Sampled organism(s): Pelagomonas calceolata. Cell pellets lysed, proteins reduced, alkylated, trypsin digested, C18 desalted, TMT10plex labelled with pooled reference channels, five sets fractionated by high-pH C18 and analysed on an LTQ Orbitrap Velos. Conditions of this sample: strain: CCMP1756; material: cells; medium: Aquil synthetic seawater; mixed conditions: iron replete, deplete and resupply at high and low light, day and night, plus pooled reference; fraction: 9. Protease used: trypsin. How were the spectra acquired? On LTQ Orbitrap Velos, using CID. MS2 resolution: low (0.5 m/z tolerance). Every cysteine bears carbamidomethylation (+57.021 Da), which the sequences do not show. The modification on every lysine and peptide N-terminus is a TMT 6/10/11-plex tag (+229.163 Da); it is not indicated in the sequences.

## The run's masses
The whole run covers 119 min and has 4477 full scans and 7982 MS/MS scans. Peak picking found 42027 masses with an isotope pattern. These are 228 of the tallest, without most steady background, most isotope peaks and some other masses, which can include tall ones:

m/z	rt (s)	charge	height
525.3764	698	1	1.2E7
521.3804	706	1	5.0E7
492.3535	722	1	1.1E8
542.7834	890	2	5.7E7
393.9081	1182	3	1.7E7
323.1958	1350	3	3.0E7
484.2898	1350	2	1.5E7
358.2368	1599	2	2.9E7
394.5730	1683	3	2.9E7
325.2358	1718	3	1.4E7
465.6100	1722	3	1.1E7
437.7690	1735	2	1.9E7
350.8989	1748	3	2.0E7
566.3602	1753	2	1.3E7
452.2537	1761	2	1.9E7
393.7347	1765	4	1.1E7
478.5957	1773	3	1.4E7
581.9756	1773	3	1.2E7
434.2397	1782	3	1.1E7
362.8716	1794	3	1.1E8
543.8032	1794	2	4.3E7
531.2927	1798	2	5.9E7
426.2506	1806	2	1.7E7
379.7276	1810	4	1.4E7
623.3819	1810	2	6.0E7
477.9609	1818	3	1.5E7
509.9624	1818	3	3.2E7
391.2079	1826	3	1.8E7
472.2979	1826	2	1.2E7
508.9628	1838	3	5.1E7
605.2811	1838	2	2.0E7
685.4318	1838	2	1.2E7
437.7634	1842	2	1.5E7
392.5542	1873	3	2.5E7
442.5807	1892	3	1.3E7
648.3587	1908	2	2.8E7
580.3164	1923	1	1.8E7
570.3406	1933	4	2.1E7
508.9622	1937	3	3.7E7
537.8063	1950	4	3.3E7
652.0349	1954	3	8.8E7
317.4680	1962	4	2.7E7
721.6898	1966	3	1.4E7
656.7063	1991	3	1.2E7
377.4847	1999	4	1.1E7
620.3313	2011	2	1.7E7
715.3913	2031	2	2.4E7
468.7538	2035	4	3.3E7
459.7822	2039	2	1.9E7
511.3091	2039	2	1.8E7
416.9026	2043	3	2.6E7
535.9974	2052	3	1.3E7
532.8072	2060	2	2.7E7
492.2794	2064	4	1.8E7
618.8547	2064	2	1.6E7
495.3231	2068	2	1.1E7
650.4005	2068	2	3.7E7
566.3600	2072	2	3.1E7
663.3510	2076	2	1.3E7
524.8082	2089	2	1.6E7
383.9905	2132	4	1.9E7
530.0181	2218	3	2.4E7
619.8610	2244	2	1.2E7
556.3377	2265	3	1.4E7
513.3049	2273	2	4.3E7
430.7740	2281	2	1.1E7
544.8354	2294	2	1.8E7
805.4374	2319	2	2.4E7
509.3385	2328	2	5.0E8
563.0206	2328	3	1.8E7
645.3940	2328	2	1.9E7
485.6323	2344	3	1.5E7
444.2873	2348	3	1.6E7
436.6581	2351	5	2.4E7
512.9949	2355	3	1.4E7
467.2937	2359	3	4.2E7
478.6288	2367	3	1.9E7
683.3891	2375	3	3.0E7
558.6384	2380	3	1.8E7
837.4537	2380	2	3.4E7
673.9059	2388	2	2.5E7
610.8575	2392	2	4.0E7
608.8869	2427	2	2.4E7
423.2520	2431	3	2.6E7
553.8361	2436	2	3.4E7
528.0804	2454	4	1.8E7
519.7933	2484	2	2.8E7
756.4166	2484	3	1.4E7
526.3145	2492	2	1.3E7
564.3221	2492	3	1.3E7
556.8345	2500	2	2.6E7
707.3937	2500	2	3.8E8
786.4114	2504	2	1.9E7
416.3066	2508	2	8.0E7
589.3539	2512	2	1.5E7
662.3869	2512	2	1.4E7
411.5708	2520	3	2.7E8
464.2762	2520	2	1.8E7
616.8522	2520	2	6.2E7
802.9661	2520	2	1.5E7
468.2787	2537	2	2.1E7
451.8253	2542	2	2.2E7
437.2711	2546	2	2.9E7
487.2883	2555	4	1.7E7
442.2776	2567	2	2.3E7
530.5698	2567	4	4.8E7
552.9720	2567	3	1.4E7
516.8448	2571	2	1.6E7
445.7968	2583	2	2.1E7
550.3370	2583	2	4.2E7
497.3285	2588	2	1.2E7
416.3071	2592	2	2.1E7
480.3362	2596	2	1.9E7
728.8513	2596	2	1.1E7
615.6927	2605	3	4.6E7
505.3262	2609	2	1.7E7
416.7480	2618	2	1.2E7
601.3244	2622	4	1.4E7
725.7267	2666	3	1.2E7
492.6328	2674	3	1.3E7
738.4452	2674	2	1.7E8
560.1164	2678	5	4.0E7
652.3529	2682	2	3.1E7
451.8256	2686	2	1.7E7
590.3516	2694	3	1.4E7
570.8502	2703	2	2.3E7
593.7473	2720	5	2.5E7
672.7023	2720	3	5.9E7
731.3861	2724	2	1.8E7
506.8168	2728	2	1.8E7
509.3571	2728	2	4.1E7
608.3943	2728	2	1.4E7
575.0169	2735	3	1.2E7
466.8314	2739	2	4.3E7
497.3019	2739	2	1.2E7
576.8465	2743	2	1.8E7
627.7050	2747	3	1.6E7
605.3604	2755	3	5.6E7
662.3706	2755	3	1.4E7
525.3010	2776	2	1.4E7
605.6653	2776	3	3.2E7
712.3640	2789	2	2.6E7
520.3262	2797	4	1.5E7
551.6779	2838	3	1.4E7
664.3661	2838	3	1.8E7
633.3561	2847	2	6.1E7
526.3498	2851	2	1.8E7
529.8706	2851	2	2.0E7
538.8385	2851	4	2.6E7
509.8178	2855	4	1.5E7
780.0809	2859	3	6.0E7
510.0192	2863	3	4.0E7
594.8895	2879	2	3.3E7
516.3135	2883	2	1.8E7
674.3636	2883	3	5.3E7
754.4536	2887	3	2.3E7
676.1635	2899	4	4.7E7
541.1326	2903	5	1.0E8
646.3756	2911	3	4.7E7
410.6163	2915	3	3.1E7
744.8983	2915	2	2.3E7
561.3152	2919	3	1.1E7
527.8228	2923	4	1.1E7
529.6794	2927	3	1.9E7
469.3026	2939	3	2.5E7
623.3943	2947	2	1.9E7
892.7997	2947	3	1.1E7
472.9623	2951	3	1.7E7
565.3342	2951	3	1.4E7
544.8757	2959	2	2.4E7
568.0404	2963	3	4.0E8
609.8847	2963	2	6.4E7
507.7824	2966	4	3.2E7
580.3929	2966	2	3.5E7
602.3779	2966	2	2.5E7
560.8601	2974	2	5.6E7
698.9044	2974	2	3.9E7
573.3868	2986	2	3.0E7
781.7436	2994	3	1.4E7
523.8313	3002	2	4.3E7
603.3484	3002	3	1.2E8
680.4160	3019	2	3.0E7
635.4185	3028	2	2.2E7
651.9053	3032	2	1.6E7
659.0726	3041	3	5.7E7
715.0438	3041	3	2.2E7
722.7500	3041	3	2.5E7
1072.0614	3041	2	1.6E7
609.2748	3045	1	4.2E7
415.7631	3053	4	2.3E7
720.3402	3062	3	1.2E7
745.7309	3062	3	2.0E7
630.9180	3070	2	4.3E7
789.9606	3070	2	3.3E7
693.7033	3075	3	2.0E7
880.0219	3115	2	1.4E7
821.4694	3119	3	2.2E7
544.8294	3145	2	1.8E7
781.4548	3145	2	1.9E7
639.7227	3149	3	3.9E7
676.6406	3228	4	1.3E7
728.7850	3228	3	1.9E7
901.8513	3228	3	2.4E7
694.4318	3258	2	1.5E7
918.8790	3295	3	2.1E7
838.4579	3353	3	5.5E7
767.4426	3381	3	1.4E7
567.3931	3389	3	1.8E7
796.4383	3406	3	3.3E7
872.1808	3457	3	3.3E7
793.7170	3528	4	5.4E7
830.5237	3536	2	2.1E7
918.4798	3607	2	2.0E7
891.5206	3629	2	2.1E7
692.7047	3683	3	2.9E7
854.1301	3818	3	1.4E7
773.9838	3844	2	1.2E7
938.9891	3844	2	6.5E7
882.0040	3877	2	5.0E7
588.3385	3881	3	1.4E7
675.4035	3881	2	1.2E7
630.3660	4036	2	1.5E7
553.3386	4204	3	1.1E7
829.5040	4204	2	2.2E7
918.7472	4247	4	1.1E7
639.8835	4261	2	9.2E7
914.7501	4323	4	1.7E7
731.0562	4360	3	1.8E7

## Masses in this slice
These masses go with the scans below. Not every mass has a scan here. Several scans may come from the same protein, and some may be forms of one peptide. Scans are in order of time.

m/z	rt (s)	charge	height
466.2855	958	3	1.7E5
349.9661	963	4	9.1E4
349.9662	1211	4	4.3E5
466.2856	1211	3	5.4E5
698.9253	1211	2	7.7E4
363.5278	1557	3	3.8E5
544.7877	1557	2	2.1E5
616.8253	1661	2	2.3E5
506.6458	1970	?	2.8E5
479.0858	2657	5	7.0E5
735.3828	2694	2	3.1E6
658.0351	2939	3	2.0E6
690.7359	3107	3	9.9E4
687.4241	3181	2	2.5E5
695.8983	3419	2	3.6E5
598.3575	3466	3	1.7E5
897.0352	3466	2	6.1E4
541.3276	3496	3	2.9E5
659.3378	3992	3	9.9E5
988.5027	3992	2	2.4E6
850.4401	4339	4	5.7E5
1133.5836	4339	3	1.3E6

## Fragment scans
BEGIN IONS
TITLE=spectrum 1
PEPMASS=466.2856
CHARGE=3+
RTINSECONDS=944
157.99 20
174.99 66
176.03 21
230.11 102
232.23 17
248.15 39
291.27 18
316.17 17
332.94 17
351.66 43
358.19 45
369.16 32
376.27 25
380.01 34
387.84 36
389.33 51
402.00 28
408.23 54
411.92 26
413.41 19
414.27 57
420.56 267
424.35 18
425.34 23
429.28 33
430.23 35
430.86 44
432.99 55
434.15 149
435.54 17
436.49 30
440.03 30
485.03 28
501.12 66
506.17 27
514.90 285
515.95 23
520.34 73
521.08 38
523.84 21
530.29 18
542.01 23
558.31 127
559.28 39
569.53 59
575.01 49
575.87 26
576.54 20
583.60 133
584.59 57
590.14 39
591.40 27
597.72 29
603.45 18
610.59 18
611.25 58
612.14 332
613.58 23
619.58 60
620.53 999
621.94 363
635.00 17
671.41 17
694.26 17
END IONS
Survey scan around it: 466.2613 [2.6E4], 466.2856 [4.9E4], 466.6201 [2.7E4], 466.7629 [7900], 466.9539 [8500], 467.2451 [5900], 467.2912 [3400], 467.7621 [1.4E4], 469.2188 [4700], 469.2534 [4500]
Peaks accounted for: 174.99 = y1 | 369.16 = y3 | 420.56 = y5 2+ | 358.19 = b1 | 429.28 = b2 | 558.31 = b3 | 514.90 = b5 2+ | 583.60 = b6 2+ | 612.14 = b7 2+ | 559.28 = b3 M+1
Putative IDs:
#1 QAELKHGR | 0.50
#2 QAEIKHGR | 0.50
The sequence fits with Ile and with Leu.

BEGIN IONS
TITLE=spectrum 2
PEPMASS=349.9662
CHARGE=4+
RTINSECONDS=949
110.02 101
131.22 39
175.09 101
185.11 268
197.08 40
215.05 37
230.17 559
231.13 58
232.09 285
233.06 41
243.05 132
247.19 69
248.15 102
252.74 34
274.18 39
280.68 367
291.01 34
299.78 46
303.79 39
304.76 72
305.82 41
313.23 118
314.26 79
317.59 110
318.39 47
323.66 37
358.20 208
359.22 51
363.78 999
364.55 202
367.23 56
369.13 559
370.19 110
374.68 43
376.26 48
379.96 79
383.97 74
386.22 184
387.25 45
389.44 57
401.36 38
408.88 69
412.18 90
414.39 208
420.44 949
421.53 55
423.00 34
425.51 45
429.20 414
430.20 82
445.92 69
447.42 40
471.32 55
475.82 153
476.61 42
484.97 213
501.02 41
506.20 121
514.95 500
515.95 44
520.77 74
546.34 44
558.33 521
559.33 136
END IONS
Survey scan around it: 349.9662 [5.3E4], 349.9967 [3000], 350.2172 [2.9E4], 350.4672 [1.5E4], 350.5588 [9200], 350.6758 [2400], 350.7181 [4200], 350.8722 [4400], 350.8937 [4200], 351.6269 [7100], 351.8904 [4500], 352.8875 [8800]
Peaks accounted for: 175.09 = y1 | 232.09 = y2 | 369.13 = y3 | 185.11 = y3 2+ | 363.78 = y4 2+ | 243.05 = y4 3+ | 420.44 = y5 2+ | 280.68 = y5 3+ | 484.97 = y6 2+ | 358.20 = b1 | 429.20 = b2 | 558.33 = b3 | 514.95 = b5 2+ | 475.82 = y6-H2O 2+ | 412.18 = b2-NH3 | 110.02 = imm(H) | 359.22 = b1 M+1 | 370.19 = y3 M+1 | 430.20 = b2 M+1 | 559.33 = b3 M+1
Putative IDs:
#1 QAELKHGR | 0.50
#2 QAEIKHGR | 0.50
The sequence fits with Ile and with Leu.

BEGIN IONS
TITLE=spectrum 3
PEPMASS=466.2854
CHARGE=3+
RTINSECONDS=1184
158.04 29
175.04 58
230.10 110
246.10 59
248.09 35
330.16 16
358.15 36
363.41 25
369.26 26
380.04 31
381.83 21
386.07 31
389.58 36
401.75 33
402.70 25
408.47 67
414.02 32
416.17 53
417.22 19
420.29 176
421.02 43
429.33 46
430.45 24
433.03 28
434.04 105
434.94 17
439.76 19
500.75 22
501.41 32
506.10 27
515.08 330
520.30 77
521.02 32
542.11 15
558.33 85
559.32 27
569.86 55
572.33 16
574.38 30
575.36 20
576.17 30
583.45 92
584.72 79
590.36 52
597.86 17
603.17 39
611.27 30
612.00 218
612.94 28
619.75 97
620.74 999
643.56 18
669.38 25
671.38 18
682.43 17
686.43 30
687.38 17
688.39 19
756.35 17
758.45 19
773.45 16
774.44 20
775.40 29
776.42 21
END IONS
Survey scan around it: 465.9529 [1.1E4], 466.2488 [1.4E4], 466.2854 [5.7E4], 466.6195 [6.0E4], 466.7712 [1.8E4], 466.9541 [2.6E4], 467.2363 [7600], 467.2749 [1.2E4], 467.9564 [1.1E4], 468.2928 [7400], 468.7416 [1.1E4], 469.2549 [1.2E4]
Peaks accounted for: 175.04 = y1 | 369.26 = y3 | 420.29 = y5 2+ | 520.30 = y7 2+ | 358.15 = b1 | 429.33 = b2 | 558.33 = b3 | 671.38 = b4 | 515.08 = b5 2+ | 583.45 = b6 2+ | 612.00 = b7 2+ | 559.32 = b3 M+1
Putative IDs:
#1 QAELKHGR | 0.50
#2 QAEIKHGR | 0.50
The sequence fits with Ile and with Leu.

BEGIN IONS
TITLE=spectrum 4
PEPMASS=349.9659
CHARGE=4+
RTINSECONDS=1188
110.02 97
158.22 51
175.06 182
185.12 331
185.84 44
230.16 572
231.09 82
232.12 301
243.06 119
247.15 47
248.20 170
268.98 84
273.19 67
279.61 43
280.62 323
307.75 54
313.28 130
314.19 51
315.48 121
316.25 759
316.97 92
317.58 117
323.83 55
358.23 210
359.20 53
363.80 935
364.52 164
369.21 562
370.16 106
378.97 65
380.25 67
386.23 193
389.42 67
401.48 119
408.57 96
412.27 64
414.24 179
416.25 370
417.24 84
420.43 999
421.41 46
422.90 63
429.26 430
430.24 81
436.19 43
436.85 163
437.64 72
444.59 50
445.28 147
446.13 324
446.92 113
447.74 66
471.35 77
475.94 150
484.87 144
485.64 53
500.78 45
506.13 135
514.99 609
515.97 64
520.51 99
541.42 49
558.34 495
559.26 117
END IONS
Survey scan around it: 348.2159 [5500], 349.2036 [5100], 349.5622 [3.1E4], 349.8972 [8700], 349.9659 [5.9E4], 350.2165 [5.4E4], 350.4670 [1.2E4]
Peaks accounted for: 175.06 = y1 | 232.12 = y2 | 369.21 = y3 | 185.12 = y3 2+ | 363.80 = y4 2+ | 420.43 = y5 2+ | 280.62 = y5 3+ | 484.87 = y6 2+ | 520.51 = y7 2+ | 358.23 = b1 | 429.26 = b2 | 558.34 = b3 | 514.99 = b5 2+ | 412.27 = b2-NH3 | 110.02 = imm(H) | 359.20 = b1 M+1 | 370.16 = y3 M+1 | 430.24 = b2 M+1 | 559.26 = b3 M+1
Putative IDs:
#1 QAELKHGR | 0.50
#2 QAEIKHGR | 0.50
The sequence fits with Ile and with Leu.

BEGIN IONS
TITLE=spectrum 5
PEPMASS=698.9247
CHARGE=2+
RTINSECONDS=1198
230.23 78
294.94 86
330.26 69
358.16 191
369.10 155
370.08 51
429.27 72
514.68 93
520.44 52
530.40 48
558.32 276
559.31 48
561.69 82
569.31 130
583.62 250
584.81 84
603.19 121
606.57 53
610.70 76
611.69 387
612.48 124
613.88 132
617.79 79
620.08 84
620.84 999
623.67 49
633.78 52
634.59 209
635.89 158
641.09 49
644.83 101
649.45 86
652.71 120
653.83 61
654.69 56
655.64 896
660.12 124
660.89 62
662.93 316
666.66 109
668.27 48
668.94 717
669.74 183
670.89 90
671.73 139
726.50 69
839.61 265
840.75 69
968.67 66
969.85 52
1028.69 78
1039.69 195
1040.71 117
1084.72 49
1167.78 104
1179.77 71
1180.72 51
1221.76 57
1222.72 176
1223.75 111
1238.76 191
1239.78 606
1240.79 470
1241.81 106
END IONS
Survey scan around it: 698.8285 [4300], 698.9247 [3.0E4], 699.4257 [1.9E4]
Peaks accounted for: 369.10 = y3 | 726.50 = y4 | 839.61 = y5 | 968.67 = y6 | 1039.69 = y7 | 520.44 = y7 2+ | 358.16 = b1 | 429.27 = b2 | 558.32 = b3 | 1028.69 = b5 | 583.62 = b6 2+ | 1222.72 = b7 | 611.69 = b7 2+ | 330.26 = a1 | 530.40 = a3 | 370.08 = y3 M+1 | 559.31 = b3 M+1 | 840.75 = y5 M+1 | 969.85 = y6 M+1 | 1040.71 = y7 M+1 | 1223.75 = b7 M+1
Putative IDs:
#1 QAELKHGR | 0.50
#2 QAEIKHGR | 0.50
The sequence fits with Ile and with Leu.

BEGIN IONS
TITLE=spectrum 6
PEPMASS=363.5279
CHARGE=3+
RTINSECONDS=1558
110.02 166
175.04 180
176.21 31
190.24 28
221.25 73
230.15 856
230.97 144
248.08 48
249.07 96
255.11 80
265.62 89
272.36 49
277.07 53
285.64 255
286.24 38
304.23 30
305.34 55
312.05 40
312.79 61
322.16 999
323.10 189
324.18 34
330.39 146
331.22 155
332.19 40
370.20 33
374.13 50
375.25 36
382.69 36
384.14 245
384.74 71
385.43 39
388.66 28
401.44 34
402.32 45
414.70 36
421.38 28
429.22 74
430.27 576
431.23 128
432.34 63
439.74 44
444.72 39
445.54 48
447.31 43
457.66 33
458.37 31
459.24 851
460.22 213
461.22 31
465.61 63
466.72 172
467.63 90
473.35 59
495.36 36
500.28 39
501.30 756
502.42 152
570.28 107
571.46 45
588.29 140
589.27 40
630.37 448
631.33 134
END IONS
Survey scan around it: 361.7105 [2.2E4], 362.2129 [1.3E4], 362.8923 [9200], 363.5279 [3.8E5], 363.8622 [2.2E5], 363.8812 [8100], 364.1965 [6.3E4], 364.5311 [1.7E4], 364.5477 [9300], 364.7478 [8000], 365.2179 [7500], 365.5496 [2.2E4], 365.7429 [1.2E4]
Peaks accounted for: 175.04 = y1 | 322.16 = y2 | 459.24 = y3 | 230.15 = y3 2+ | 588.29 = y4 | 330.39 = y5 2+ | 430.27 = b2 | 501.30 = b3 | 630.37 = b4 | 384.14 = b5 2+ | 304.23 = y2-H2O | 570.28 = y4-H2O | 285.64 = y4-H2O 2+ | 331.22 = a1 | 110.02 = imm(H) | 431.23 = b2 M+1 | 460.22 = y3 M+1 | 502.42 = b3 M+1 | 571.46 = y4-H2O M+1 | 589.27 = y4 M+1 | 631.33 = b4 M+1
Putative IDs:
#1 EAAEHFR | 0.99

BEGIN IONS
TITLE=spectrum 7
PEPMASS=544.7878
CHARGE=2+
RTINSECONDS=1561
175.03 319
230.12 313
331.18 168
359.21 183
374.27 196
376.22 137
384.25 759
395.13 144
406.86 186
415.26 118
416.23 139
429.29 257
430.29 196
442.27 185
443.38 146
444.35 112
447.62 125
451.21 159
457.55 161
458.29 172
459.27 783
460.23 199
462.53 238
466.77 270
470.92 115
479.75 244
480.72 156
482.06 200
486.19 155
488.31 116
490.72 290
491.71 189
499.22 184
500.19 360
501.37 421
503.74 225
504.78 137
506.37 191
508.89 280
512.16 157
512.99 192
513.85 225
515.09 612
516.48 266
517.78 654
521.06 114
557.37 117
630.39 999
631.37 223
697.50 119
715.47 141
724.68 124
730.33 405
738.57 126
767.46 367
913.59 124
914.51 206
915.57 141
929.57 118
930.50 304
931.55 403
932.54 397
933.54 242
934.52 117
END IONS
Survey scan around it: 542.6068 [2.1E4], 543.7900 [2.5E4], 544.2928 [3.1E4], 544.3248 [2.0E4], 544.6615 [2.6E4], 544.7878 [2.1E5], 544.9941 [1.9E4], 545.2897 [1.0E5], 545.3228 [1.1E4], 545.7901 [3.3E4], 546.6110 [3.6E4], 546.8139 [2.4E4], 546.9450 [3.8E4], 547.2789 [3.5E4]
Same neutral mass as scan 6, in a different charge state and at about the same time. Shared peaks include that scan's b2, b3, b4, b5 2+, y1 and y3.
Peaks accounted for: 175.03 = y1 | 459.27 = y3 | 730.33 = y6 | 359.21 = b1 | 430.29 = b2 | 501.37 = b3 | 630.39 = b4 | 767.46 = b5 | 384.25 = b5 2+ | 914.51 = b6 | 442.27 = y3-NH3 | 331.18 = a1 | 460.23 = y3 M+1 | 631.37 = b4 M+1 | 915.57 = b6 M+1
Putative IDs:
#1 EAAEHFR | 0.95

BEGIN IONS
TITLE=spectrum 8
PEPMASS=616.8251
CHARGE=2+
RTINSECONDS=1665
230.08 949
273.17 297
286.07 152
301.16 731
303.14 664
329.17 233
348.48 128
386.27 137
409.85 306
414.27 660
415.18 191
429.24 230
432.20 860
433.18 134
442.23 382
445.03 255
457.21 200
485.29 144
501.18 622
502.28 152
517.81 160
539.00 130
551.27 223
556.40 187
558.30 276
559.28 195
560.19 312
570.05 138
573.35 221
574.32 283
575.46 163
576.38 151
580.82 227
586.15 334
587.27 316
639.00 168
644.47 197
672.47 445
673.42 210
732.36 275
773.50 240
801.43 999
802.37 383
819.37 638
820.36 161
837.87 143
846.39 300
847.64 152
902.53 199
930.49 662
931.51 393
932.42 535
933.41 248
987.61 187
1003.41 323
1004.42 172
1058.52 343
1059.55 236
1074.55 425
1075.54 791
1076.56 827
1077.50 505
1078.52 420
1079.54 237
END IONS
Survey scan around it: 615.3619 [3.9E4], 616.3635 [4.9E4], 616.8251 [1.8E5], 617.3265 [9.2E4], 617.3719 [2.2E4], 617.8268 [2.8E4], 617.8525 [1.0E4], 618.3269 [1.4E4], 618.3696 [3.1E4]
Peaks accounted for: 303.14 = y3 | 432.20 = y4 | 732.36 = y7 | 819.37 = y8 | 932.42 = y9 | 301.16 = b1 | 414.27 = b2 | 501.18 = b3 | 558.30 = b4 | 672.47 = b5 | 801.43 = b6 | 930.49 = b7 | 987.61 = b8 | 1058.52 = b9 | 273.17 = a1 | 386.27 = a2 | 433.18 = y4 M+1 | 502.28 = b3 M+1 | 673.42 = b5 M+1 | 802.37 = b6 M+1 | 820.36 = y8 M+1 | 931.51 = b7 M+1 | 933.41 = y9 M+1 | 1059.55 = b9 M+1
Putative IDs:
#1 ALSGNEEGAR | 0.99

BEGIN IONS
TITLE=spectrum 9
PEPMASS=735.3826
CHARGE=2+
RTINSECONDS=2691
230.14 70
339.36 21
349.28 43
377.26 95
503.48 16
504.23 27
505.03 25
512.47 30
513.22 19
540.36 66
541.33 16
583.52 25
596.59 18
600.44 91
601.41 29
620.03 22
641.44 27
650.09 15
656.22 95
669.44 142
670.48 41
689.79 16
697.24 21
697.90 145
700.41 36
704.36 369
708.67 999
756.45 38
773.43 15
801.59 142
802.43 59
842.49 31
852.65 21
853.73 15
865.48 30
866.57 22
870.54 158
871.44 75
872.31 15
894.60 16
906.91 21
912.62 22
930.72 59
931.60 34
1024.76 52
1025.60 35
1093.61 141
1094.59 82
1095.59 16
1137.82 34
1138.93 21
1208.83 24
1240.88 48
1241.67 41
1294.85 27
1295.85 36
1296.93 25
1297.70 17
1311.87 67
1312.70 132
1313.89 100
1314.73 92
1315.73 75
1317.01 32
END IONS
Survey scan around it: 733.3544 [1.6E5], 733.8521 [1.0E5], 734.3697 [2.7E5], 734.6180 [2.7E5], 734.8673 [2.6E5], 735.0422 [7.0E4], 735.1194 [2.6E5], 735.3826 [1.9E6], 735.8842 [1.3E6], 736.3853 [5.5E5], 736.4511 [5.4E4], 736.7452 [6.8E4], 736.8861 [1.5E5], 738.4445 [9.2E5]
Peaks accounted for: 600.44 = y6 | 801.59 = y8 | 1093.61 = y10 | 377.26 = b1 | 540.36 = b2 | 669.44 = b3 | 756.45 = b4 | 870.54 = b5 | 1137.82 = b8 | 1208.83 = b9 | 1295.85 = b10 | 912.62 = y9-H2O | 349.28 = a1 | 512.47 = a2 | 641.44 = a3 | 842.49 = a5 | 541.33 = b2 M+1 | 601.41 = y6 M+1 | 670.48 = b3 M+1 | 802.43 = y8 M+1 | 871.44 = b5 M+1 | 1094.59 = y10 M+1 | 1138.93 = b8 M+1 | 1296.93 = b10 M+1
Putative IDs:
#1 FYESNPGLASR | 0.99

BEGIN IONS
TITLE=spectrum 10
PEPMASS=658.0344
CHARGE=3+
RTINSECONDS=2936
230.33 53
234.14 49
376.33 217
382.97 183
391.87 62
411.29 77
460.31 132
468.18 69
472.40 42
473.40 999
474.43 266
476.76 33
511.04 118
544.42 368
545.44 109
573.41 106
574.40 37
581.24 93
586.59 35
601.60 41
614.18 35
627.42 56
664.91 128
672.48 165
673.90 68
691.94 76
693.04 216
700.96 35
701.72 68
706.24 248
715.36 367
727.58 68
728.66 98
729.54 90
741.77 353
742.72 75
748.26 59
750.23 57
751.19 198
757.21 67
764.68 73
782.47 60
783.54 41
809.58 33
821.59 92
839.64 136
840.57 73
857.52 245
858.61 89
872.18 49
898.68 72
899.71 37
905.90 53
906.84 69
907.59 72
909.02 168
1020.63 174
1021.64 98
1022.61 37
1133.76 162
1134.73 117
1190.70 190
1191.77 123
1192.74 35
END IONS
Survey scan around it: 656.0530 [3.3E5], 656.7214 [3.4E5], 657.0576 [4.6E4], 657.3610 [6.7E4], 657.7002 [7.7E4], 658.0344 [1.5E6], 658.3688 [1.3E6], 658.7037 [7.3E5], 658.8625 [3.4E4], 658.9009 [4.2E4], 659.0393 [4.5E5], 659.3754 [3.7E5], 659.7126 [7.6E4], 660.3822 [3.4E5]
Peaks accounted for: 376.33 = y1 | 473.40 = y2 | 544.42 = y3 | 782.47 = y5 | 391.87 = y5 2+ | 839.64 = y6 | 757.21 = y12 2+ | 460.31 = b2 | 573.41 = b3 | 672.48 = b4 | 857.52 = b6 | 1020.63 = b7 | 511.04 = b7 2+ | 1133.76 = b8 | 1190.70 = b9 | 715.36 = b11 2+ | 627.42 = y4-H2O | 821.59 = y6-H2O | 474.43 = y2 M+1 | 574.40 = b3 M+1 | 858.61 = b6 M+1 | 1021.64 = b7 M+1 | 1134.73 = b8 M+1 | 1191.77 = b9 M+1
Putative IDs:
#1 DDLVGQYIGHTAPK | 0.99

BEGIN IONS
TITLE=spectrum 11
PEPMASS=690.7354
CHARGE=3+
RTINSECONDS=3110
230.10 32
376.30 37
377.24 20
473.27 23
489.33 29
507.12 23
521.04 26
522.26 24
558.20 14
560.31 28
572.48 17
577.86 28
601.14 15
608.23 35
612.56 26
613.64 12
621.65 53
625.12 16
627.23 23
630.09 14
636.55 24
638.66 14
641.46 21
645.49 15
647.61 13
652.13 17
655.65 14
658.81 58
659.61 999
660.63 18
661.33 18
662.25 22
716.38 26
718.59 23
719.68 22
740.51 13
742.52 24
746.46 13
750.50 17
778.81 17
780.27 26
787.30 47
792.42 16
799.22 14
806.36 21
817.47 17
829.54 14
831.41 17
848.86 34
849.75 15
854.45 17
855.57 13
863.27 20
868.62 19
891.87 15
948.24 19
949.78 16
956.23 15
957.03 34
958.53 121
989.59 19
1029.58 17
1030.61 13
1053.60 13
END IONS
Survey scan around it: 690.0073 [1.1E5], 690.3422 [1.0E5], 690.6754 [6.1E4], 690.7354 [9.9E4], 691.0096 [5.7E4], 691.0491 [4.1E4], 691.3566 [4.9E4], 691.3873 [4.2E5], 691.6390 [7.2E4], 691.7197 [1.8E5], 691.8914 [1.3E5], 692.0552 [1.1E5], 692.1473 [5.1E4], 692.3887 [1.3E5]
Peaks accounted for: 376.30 = y1 | 489.33 = y2 | 716.38 = y4 | 787.30 = y5
Putative IDs:
#1 M[Oxidation]SGHVIAAAEAAARLK | 0.30
#2 DGKAPILVCALGGSPR at M+1 | 0.25
The evidence is split between these peptides.

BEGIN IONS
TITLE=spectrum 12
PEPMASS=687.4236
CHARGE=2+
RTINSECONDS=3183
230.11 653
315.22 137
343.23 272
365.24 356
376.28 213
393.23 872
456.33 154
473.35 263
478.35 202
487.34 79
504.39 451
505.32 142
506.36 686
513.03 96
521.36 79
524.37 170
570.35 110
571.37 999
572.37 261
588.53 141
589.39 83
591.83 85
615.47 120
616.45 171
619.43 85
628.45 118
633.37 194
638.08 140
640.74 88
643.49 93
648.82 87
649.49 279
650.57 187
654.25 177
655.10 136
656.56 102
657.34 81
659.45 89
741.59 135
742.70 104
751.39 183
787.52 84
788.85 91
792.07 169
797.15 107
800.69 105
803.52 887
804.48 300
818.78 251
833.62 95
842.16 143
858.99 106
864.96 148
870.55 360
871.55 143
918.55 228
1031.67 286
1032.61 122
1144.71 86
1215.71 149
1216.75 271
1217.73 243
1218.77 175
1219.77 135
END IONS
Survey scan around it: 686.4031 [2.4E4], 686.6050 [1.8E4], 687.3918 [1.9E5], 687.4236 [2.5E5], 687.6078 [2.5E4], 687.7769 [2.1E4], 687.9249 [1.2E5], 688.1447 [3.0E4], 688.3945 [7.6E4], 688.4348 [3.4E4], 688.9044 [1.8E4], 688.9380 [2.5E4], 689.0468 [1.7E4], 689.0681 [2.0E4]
Peaks accounted for: 376.28 = y1 | 504.39 = y2 | 633.37 = y3 | 803.52 = y5 | 918.55 = y6 | 1031.67 = y7 | 343.23 = b1 | 456.33 = b2 | 571.37 = b3 | 628.45 = b4 | 741.59 = b5 | 870.55 = b6 | 487.34 = y2-NH3 | 393.23 = y5-H2O 2+ | 315.22 = a1 | 505.32 = y2 M+1 | 572.37 = b3 M+1 | 804.48 = y5 M+1 | 871.55 = b6 M+1 | 1032.61 = y7 M+1
Putative IDs:
#1 ILDGIEQK | 0.99

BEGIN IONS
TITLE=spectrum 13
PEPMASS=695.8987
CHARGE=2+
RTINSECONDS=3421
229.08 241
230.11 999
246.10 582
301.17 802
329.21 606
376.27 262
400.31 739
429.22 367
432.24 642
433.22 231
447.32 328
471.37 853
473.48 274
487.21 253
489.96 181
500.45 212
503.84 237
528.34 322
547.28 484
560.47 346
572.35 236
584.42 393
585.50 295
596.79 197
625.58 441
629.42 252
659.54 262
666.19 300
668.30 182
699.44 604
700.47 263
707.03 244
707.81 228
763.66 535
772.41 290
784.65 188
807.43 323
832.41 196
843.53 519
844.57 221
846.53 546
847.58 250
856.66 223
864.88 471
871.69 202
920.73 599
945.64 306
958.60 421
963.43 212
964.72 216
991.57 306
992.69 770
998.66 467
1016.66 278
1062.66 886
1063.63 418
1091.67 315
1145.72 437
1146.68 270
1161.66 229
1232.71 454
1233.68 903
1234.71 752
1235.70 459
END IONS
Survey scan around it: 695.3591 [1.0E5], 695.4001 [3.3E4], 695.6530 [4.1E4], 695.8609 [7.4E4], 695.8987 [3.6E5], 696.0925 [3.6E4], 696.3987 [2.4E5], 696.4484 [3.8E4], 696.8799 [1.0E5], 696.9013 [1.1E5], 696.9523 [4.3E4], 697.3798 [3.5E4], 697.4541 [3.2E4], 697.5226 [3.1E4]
Peaks accounted for: 246.10 = y2 | 807.43 = y7 | 991.57 = y9 | 1062.66 = y10 | 329.21 = b1 | 400.31 = b2 | 471.37 = b3 | 584.42 = b4 | 699.44 = b5 | 846.53 = b6 | 945.64 = b7 | 1016.66 = b8 | 1145.72 = b9 | 229.08 = y2-NH3 | 998.66 = b8-H2O | 301.17 = a1 | 700.47 = b5 M+1 | 847.58 = b6 M+1 | 1063.63 = y10 M+1 | 1146.68 = b9 M+1
Putative IDs:
#1 VAAIDFVAEAR | 0.99

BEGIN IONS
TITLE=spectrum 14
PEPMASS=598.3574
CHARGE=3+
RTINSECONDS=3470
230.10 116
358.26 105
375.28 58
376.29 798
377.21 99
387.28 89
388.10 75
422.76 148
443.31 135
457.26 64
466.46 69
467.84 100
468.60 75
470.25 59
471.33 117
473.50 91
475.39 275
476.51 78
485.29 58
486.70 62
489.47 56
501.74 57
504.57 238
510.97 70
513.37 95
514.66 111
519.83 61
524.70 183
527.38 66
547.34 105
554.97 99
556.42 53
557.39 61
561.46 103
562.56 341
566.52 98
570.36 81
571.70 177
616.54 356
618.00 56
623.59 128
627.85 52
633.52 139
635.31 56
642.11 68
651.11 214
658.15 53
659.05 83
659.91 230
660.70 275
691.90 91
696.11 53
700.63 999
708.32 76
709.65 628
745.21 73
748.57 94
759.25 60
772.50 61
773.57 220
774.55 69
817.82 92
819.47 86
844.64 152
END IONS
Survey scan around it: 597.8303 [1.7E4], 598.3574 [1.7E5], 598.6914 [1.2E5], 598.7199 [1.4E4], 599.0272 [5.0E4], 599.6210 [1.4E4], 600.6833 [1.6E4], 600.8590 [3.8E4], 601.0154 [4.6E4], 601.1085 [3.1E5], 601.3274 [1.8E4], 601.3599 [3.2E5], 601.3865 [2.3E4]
Peaks accounted for: 376.29 = y1 | 475.39 = y2 | 562.56 = y3 | 633.52 = y4 | 748.57 = y5 | 510.97 = y8 2+ | 513.37 = b3 | 773.57 = b5 | 844.64 = b6 | 616.54 = b10 2+ | 659.91 = b11 2+ | 709.65 = b12 2+ | 651.11 = b11-H2O 2+ | 700.63 = b12-H2O 2+ | 422.76 = b6 2+ or y6-H2O 2+ | 377.21 = y1 M+1 | 476.51 = y2 M+1 | 774.55 = b5 M+1
Putative IDs:
#1 AVIFLASNDASVK | 0.99

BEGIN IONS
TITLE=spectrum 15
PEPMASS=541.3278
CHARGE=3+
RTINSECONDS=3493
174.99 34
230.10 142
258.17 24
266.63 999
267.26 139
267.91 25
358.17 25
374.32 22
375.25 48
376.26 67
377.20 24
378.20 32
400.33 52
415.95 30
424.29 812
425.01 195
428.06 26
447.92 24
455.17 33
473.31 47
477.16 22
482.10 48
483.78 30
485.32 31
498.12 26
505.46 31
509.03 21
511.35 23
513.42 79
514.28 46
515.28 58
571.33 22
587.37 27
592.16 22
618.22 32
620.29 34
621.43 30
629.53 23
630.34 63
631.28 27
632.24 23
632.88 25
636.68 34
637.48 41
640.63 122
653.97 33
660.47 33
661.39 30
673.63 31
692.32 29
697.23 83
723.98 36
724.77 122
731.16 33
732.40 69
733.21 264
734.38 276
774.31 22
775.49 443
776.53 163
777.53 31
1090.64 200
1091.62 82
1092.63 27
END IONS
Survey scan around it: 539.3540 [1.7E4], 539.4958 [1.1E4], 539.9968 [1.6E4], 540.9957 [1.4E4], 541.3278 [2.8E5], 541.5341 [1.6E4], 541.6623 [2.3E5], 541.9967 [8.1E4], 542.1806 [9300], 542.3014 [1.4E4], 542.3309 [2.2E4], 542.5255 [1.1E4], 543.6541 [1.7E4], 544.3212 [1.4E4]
Peaks accounted for: 266.63 = y2 2+ | 424.29 = y5 2+ | 640.63 = y9 2+ | 400.33 = b2 | 513.42 = b3 | 660.47 = b4 | 775.49 = b5 | 1090.64 = b8 | 724.77 = b9 2+ | 629.53 = y3-H2O | 485.32 = a3 | 776.53 = b5 M+1 | 1091.62 = b8 M+1
Putative IDs:
#1 LGIFDSLDKR | 0.99

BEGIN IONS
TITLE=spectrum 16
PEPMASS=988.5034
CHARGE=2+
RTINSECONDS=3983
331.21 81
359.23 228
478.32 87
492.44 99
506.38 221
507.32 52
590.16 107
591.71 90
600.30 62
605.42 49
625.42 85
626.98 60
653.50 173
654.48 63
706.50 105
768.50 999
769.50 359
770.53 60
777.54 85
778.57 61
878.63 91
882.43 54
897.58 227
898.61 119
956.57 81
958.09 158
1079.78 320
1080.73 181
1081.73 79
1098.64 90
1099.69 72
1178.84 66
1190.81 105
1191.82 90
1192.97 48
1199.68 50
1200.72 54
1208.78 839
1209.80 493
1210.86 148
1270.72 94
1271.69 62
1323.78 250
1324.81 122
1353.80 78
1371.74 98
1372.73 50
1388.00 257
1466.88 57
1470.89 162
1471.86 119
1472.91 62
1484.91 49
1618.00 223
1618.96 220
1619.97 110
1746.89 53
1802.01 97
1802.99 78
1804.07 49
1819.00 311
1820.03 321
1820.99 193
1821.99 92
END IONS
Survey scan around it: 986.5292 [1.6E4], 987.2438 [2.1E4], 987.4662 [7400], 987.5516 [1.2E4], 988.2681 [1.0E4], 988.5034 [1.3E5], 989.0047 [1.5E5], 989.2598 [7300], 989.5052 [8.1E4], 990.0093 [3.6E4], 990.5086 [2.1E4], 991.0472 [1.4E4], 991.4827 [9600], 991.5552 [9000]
Peaks accounted for: 492.44 = y4 | 706.50 = y6 | 777.54 = y7 | 878.63 = y8 | 1079.78 = y10 | 1208.78 = y11 | 1323.78 = y12 | 1470.89 = y13 | 1618.00 = y14 | 359.23 = b1 | 506.38 = b2 | 653.50 = b3 | 768.50 = b4 | 897.58 = b5 | 1098.64 = b7 | 1199.68 = b8 | 1270.72 = b9 | 1371.74 = b10 | 1484.91 = b11 | 1802.01 = b14 | 1190.81 = y11-H2O | 1353.80 = b10-H2O | 1466.88 = b11-H2O | 478.32 = a2 | 625.42 = a3 | 956.57 = a6 | 507.32 = b2 M+1 | 654.48 = b3 M+1 | 769.50 = b4 M+1 | 898.61 = b5 M+1 | 1080.73 = y10 M+1 | 1099.69 = b7 M+1 | 1191.82 = y11-H2O M+1 | 1209.80 = y11 M+1 | 1271.69 = b9 M+1 | 1324.81 = y12 M+1 | 1372.73 = b10 M+1 | 1471.86 = y13 M+1 | 1618.96 = y14 M+1 | 1802.99 = b14 M+1
Putative IDs:
#1 EFFDESNTATIGFLR | 0.99

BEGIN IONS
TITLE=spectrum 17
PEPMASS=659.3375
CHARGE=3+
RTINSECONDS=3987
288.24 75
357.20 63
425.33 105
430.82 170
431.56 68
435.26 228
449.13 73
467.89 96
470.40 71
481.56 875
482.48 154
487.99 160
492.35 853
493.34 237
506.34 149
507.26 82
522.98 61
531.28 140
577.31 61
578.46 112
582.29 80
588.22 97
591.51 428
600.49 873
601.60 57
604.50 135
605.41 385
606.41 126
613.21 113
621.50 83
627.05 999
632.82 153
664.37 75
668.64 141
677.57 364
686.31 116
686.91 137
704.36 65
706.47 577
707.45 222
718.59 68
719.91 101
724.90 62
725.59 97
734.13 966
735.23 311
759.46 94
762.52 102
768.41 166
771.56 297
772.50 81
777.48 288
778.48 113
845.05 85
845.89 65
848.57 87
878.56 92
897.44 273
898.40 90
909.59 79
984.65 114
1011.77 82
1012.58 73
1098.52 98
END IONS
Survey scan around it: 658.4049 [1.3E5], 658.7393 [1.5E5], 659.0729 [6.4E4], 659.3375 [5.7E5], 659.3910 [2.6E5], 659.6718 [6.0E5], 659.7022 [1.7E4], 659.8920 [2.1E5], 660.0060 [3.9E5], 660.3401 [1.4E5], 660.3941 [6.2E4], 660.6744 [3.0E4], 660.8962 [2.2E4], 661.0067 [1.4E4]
Same neutral mass as scan 16, at another charge and at about the same time. Shared peaks include scan 16's b2, b4, b5, b7, y4, y6, y7 and y8.
Peaks accounted for: 288.24 = y2 | 435.26 = y3 | 492.35 = y4 | 605.41 = y5 | 706.47 = y6 | 777.48 = y7 | 878.56 = y8 | 506.34 = b2 | 768.41 = b4 | 897.44 = b5 | 1098.52 = b7 | 600.49 = b8 2+ | 686.31 = b10 2+ | 771.56 = b12 2+ | 845.05 = b13 2+ | 759.46 = y7-H2O | 430.82 = y8-H2O 2+ | 487.99 = y9-H2O 2+ | 591.51 = b8-H2O 2+ | 627.05 = b9-H2O 2+ | 677.57 = b10-H2O 2+ | 734.13 = b11-H2O 2+ | 762.52 = b12-H2O 2+ | 493.34 = y4 M+1 | 606.41 = y5 M+1 | 707.45 = y6 M+1 | 778.48 = y7 M+1 | 898.40 = b5 M+1
Putative IDs:
#1 EFFDESNTATIGFLR | 0.99

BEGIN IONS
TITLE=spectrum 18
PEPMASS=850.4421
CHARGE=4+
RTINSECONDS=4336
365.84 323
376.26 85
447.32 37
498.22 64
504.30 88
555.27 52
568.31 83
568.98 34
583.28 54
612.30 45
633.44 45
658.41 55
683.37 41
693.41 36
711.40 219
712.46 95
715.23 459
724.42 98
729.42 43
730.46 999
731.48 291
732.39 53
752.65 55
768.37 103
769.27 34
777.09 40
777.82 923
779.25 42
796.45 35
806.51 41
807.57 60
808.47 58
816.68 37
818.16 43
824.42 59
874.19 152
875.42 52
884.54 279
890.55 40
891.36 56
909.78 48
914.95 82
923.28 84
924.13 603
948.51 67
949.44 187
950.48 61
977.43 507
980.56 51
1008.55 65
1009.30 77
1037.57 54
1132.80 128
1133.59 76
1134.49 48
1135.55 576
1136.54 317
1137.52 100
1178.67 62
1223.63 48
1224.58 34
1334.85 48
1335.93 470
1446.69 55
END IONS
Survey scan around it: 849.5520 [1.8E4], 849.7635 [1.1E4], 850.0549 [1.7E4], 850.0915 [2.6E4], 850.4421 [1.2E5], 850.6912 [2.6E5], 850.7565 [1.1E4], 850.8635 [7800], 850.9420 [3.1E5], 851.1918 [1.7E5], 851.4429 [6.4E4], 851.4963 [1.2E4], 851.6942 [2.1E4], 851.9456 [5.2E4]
Peaks accounted for: 376.26 = y1 | 447.32 = y2 | 504.30 = y3 | 633.44 = y4 | 730.46 = y5 | 365.84 = y5 2+ | 693.41 = y10 2+ | 777.82 = y12 2+ | 948.51 = y16 2+ | 977.43 = y17 2+ | 1132.80 = y20 2+ | 949.44 = b7 | 1135.55 = b8 | 568.31 = b8 2+ | 1446.69 = b11 | 874.19 = b15 2+ | 923.28 = b16 2+ | 731.48 = y5 M+1 | 950.48 = b7 M+1 | 1136.54 = b8 M+1
Putative IDs:
#1 M[Oxidation]TLDGDAWPTLGEGGVPALWDQIPEGAK | 0.90

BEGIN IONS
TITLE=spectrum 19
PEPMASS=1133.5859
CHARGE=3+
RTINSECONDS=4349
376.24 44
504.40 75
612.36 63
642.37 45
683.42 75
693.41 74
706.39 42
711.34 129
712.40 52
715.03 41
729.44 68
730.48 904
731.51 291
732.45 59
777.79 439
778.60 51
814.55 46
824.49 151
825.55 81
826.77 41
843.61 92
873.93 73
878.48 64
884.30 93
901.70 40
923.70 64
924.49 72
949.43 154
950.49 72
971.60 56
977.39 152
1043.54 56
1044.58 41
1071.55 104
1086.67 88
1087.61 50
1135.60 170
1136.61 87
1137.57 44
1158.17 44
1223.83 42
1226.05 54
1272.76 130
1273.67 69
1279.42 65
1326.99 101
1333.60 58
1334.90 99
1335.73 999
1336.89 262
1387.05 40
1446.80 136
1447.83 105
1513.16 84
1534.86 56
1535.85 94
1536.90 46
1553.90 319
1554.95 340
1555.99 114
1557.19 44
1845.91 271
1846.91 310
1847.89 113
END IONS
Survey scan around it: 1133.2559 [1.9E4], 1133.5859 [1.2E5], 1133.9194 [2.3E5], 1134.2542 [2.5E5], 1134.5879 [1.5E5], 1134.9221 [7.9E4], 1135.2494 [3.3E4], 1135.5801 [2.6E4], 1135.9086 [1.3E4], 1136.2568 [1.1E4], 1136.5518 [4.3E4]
The same neutral mass as scan 18, at another charge and at about the same time. Recurring here: that scan's b15 2+, b16 2+, y1, y3, y5, y10 2+, y12 2+ and y17 2+.
Peaks accounted for: 376.24 = y1 | 504.40 = y3 | 730.48 = y5 | 843.61 = y6 | 971.60 = y7 | 1086.67 = y8 | 1272.76 = y9 | 693.41 = y10 2+ | 1553.90 = y12 | 777.79 = y12 2+ | 884.30 = y15 2+ | 977.39 = y17 2+ | 706.39 = b4 | 878.48 = b6 | 949.43 = b7 | 1135.60 = b8 | 1333.60 = b10 | 1446.80 = b11 | 873.93 = b15 2+ | 1845.91 = b16 | 923.70 = b16 2+ | 1535.85 = y12-H2O | 731.51 = y5 M+1 | 950.49 = b7 M+1 | 1087.61 = y8 M+1 | 1136.61 = b8 M+1 | 1273.67 = y9 M+1 | 1447.83 = b11 M+1 | 1554.95 = y12 M+1 | 1846.91 = b16 M+1
Putative IDs:
#1 M[Oxidation]TLDGDAWPTLGEGGVPALWDQIPEGAK | 0.99

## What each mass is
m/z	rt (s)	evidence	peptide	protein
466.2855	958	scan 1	QAELKHGR (I or L uncertain)	Plastid light harvesting protein (A0A8J2S8W5)
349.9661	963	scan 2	QAELKHGR (I or L uncertain)	Plastid light harvesting protein (A0A8J2S8W5)
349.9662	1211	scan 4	QAELKHGR (I or L uncertain)	Plastid light harvesting protein (A0A8J2S8W5)
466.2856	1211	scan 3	QAELKHGR (I or L uncertain)	Plastid light harvesting protein (A0A8J2S8W5)
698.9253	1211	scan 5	QAELKHGR (I or L uncertain)	Plastid light harvesting protein (A0A8J2S8W5)
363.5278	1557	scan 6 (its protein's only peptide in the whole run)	EAAEHFR	Uncharacterized protein (A0A8J2WKZ9) (rests on one peptide)
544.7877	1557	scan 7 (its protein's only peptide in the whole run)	EAAEHFR	Uncharacterized protein (A0A8J2WKZ9) (rests on one peptide)
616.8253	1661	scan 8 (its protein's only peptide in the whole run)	ALSGNEEGAR	Peroxin-19 (A0A8J2SZ83) (rests on one peptide)
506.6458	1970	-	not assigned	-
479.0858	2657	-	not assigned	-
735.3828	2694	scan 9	FYESNPGLASR	cfxQ
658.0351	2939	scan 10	DDLVGQYIGHTAPK	cfxQ
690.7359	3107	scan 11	M[Oxidation]SGHVIAAAEAAARLK (only a guess)	-
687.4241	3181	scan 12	ILDGIEQK	Nucleolar protein 56 (A0A7S3ZVW1)
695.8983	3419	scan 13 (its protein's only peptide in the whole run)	VAAIDFVAEAR	Uncharacterized protein (A0A7S4E4C2) (rests on one peptide)
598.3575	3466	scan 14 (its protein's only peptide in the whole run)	AVIFLASNDASVK	Uncharacterized protein (A0A8J2SML4) (rests on one peptide)
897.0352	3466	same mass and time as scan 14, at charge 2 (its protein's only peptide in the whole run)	AVIFLASNDASVK	Uncharacterized protein (A0A8J2SML4) (rests on one peptide)
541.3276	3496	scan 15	LGIFDSLDKR	Nucleolar protein 56 (A0A7S3ZVW1)
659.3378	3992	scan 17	EFFDESNTATIGFLR	Plastid light harvesting protein (A0A8J2S8W5)
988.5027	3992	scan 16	EFFDESNTATIGFLR	Plastid light harvesting protein (A0A8J2S8W5)
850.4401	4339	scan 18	M[Oxidation]TLDGDAWPTLGEGGVPALWDQIPEGAK	Plastid light harvesting protein (A0A8J2S8W5)
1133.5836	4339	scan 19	M[Oxidation]TLDGDAWPTLGEGGVPALWDQIPEGAK	Plastid light harvesting protein (A0A8J2S8W5)

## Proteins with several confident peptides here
- Scans 1, 2, 3, 4, 5, 16, 17, 18 and 19: 3 peptides of Plastid light harvesting protein (PECAL_2P08920, A0A8J2S8W5). These scans cover residues 125-147 and 169-196 of its 323 residues.
- Scans 9 and 10: 2 peptides of Putative rubisco expression protein CfxQ (cfxQ, A0A0K1IK19). These scans cover residues 103-116 and 179-189 of its 291 residues.
- Scans 12 and 15: 2 peptides of Nucleolar protein 56 (PCAL00307_LOCUS11142, A0A7S3ZVW1). These scans cover residues 1029-1036 and 1736-1745 of its 2413 residues.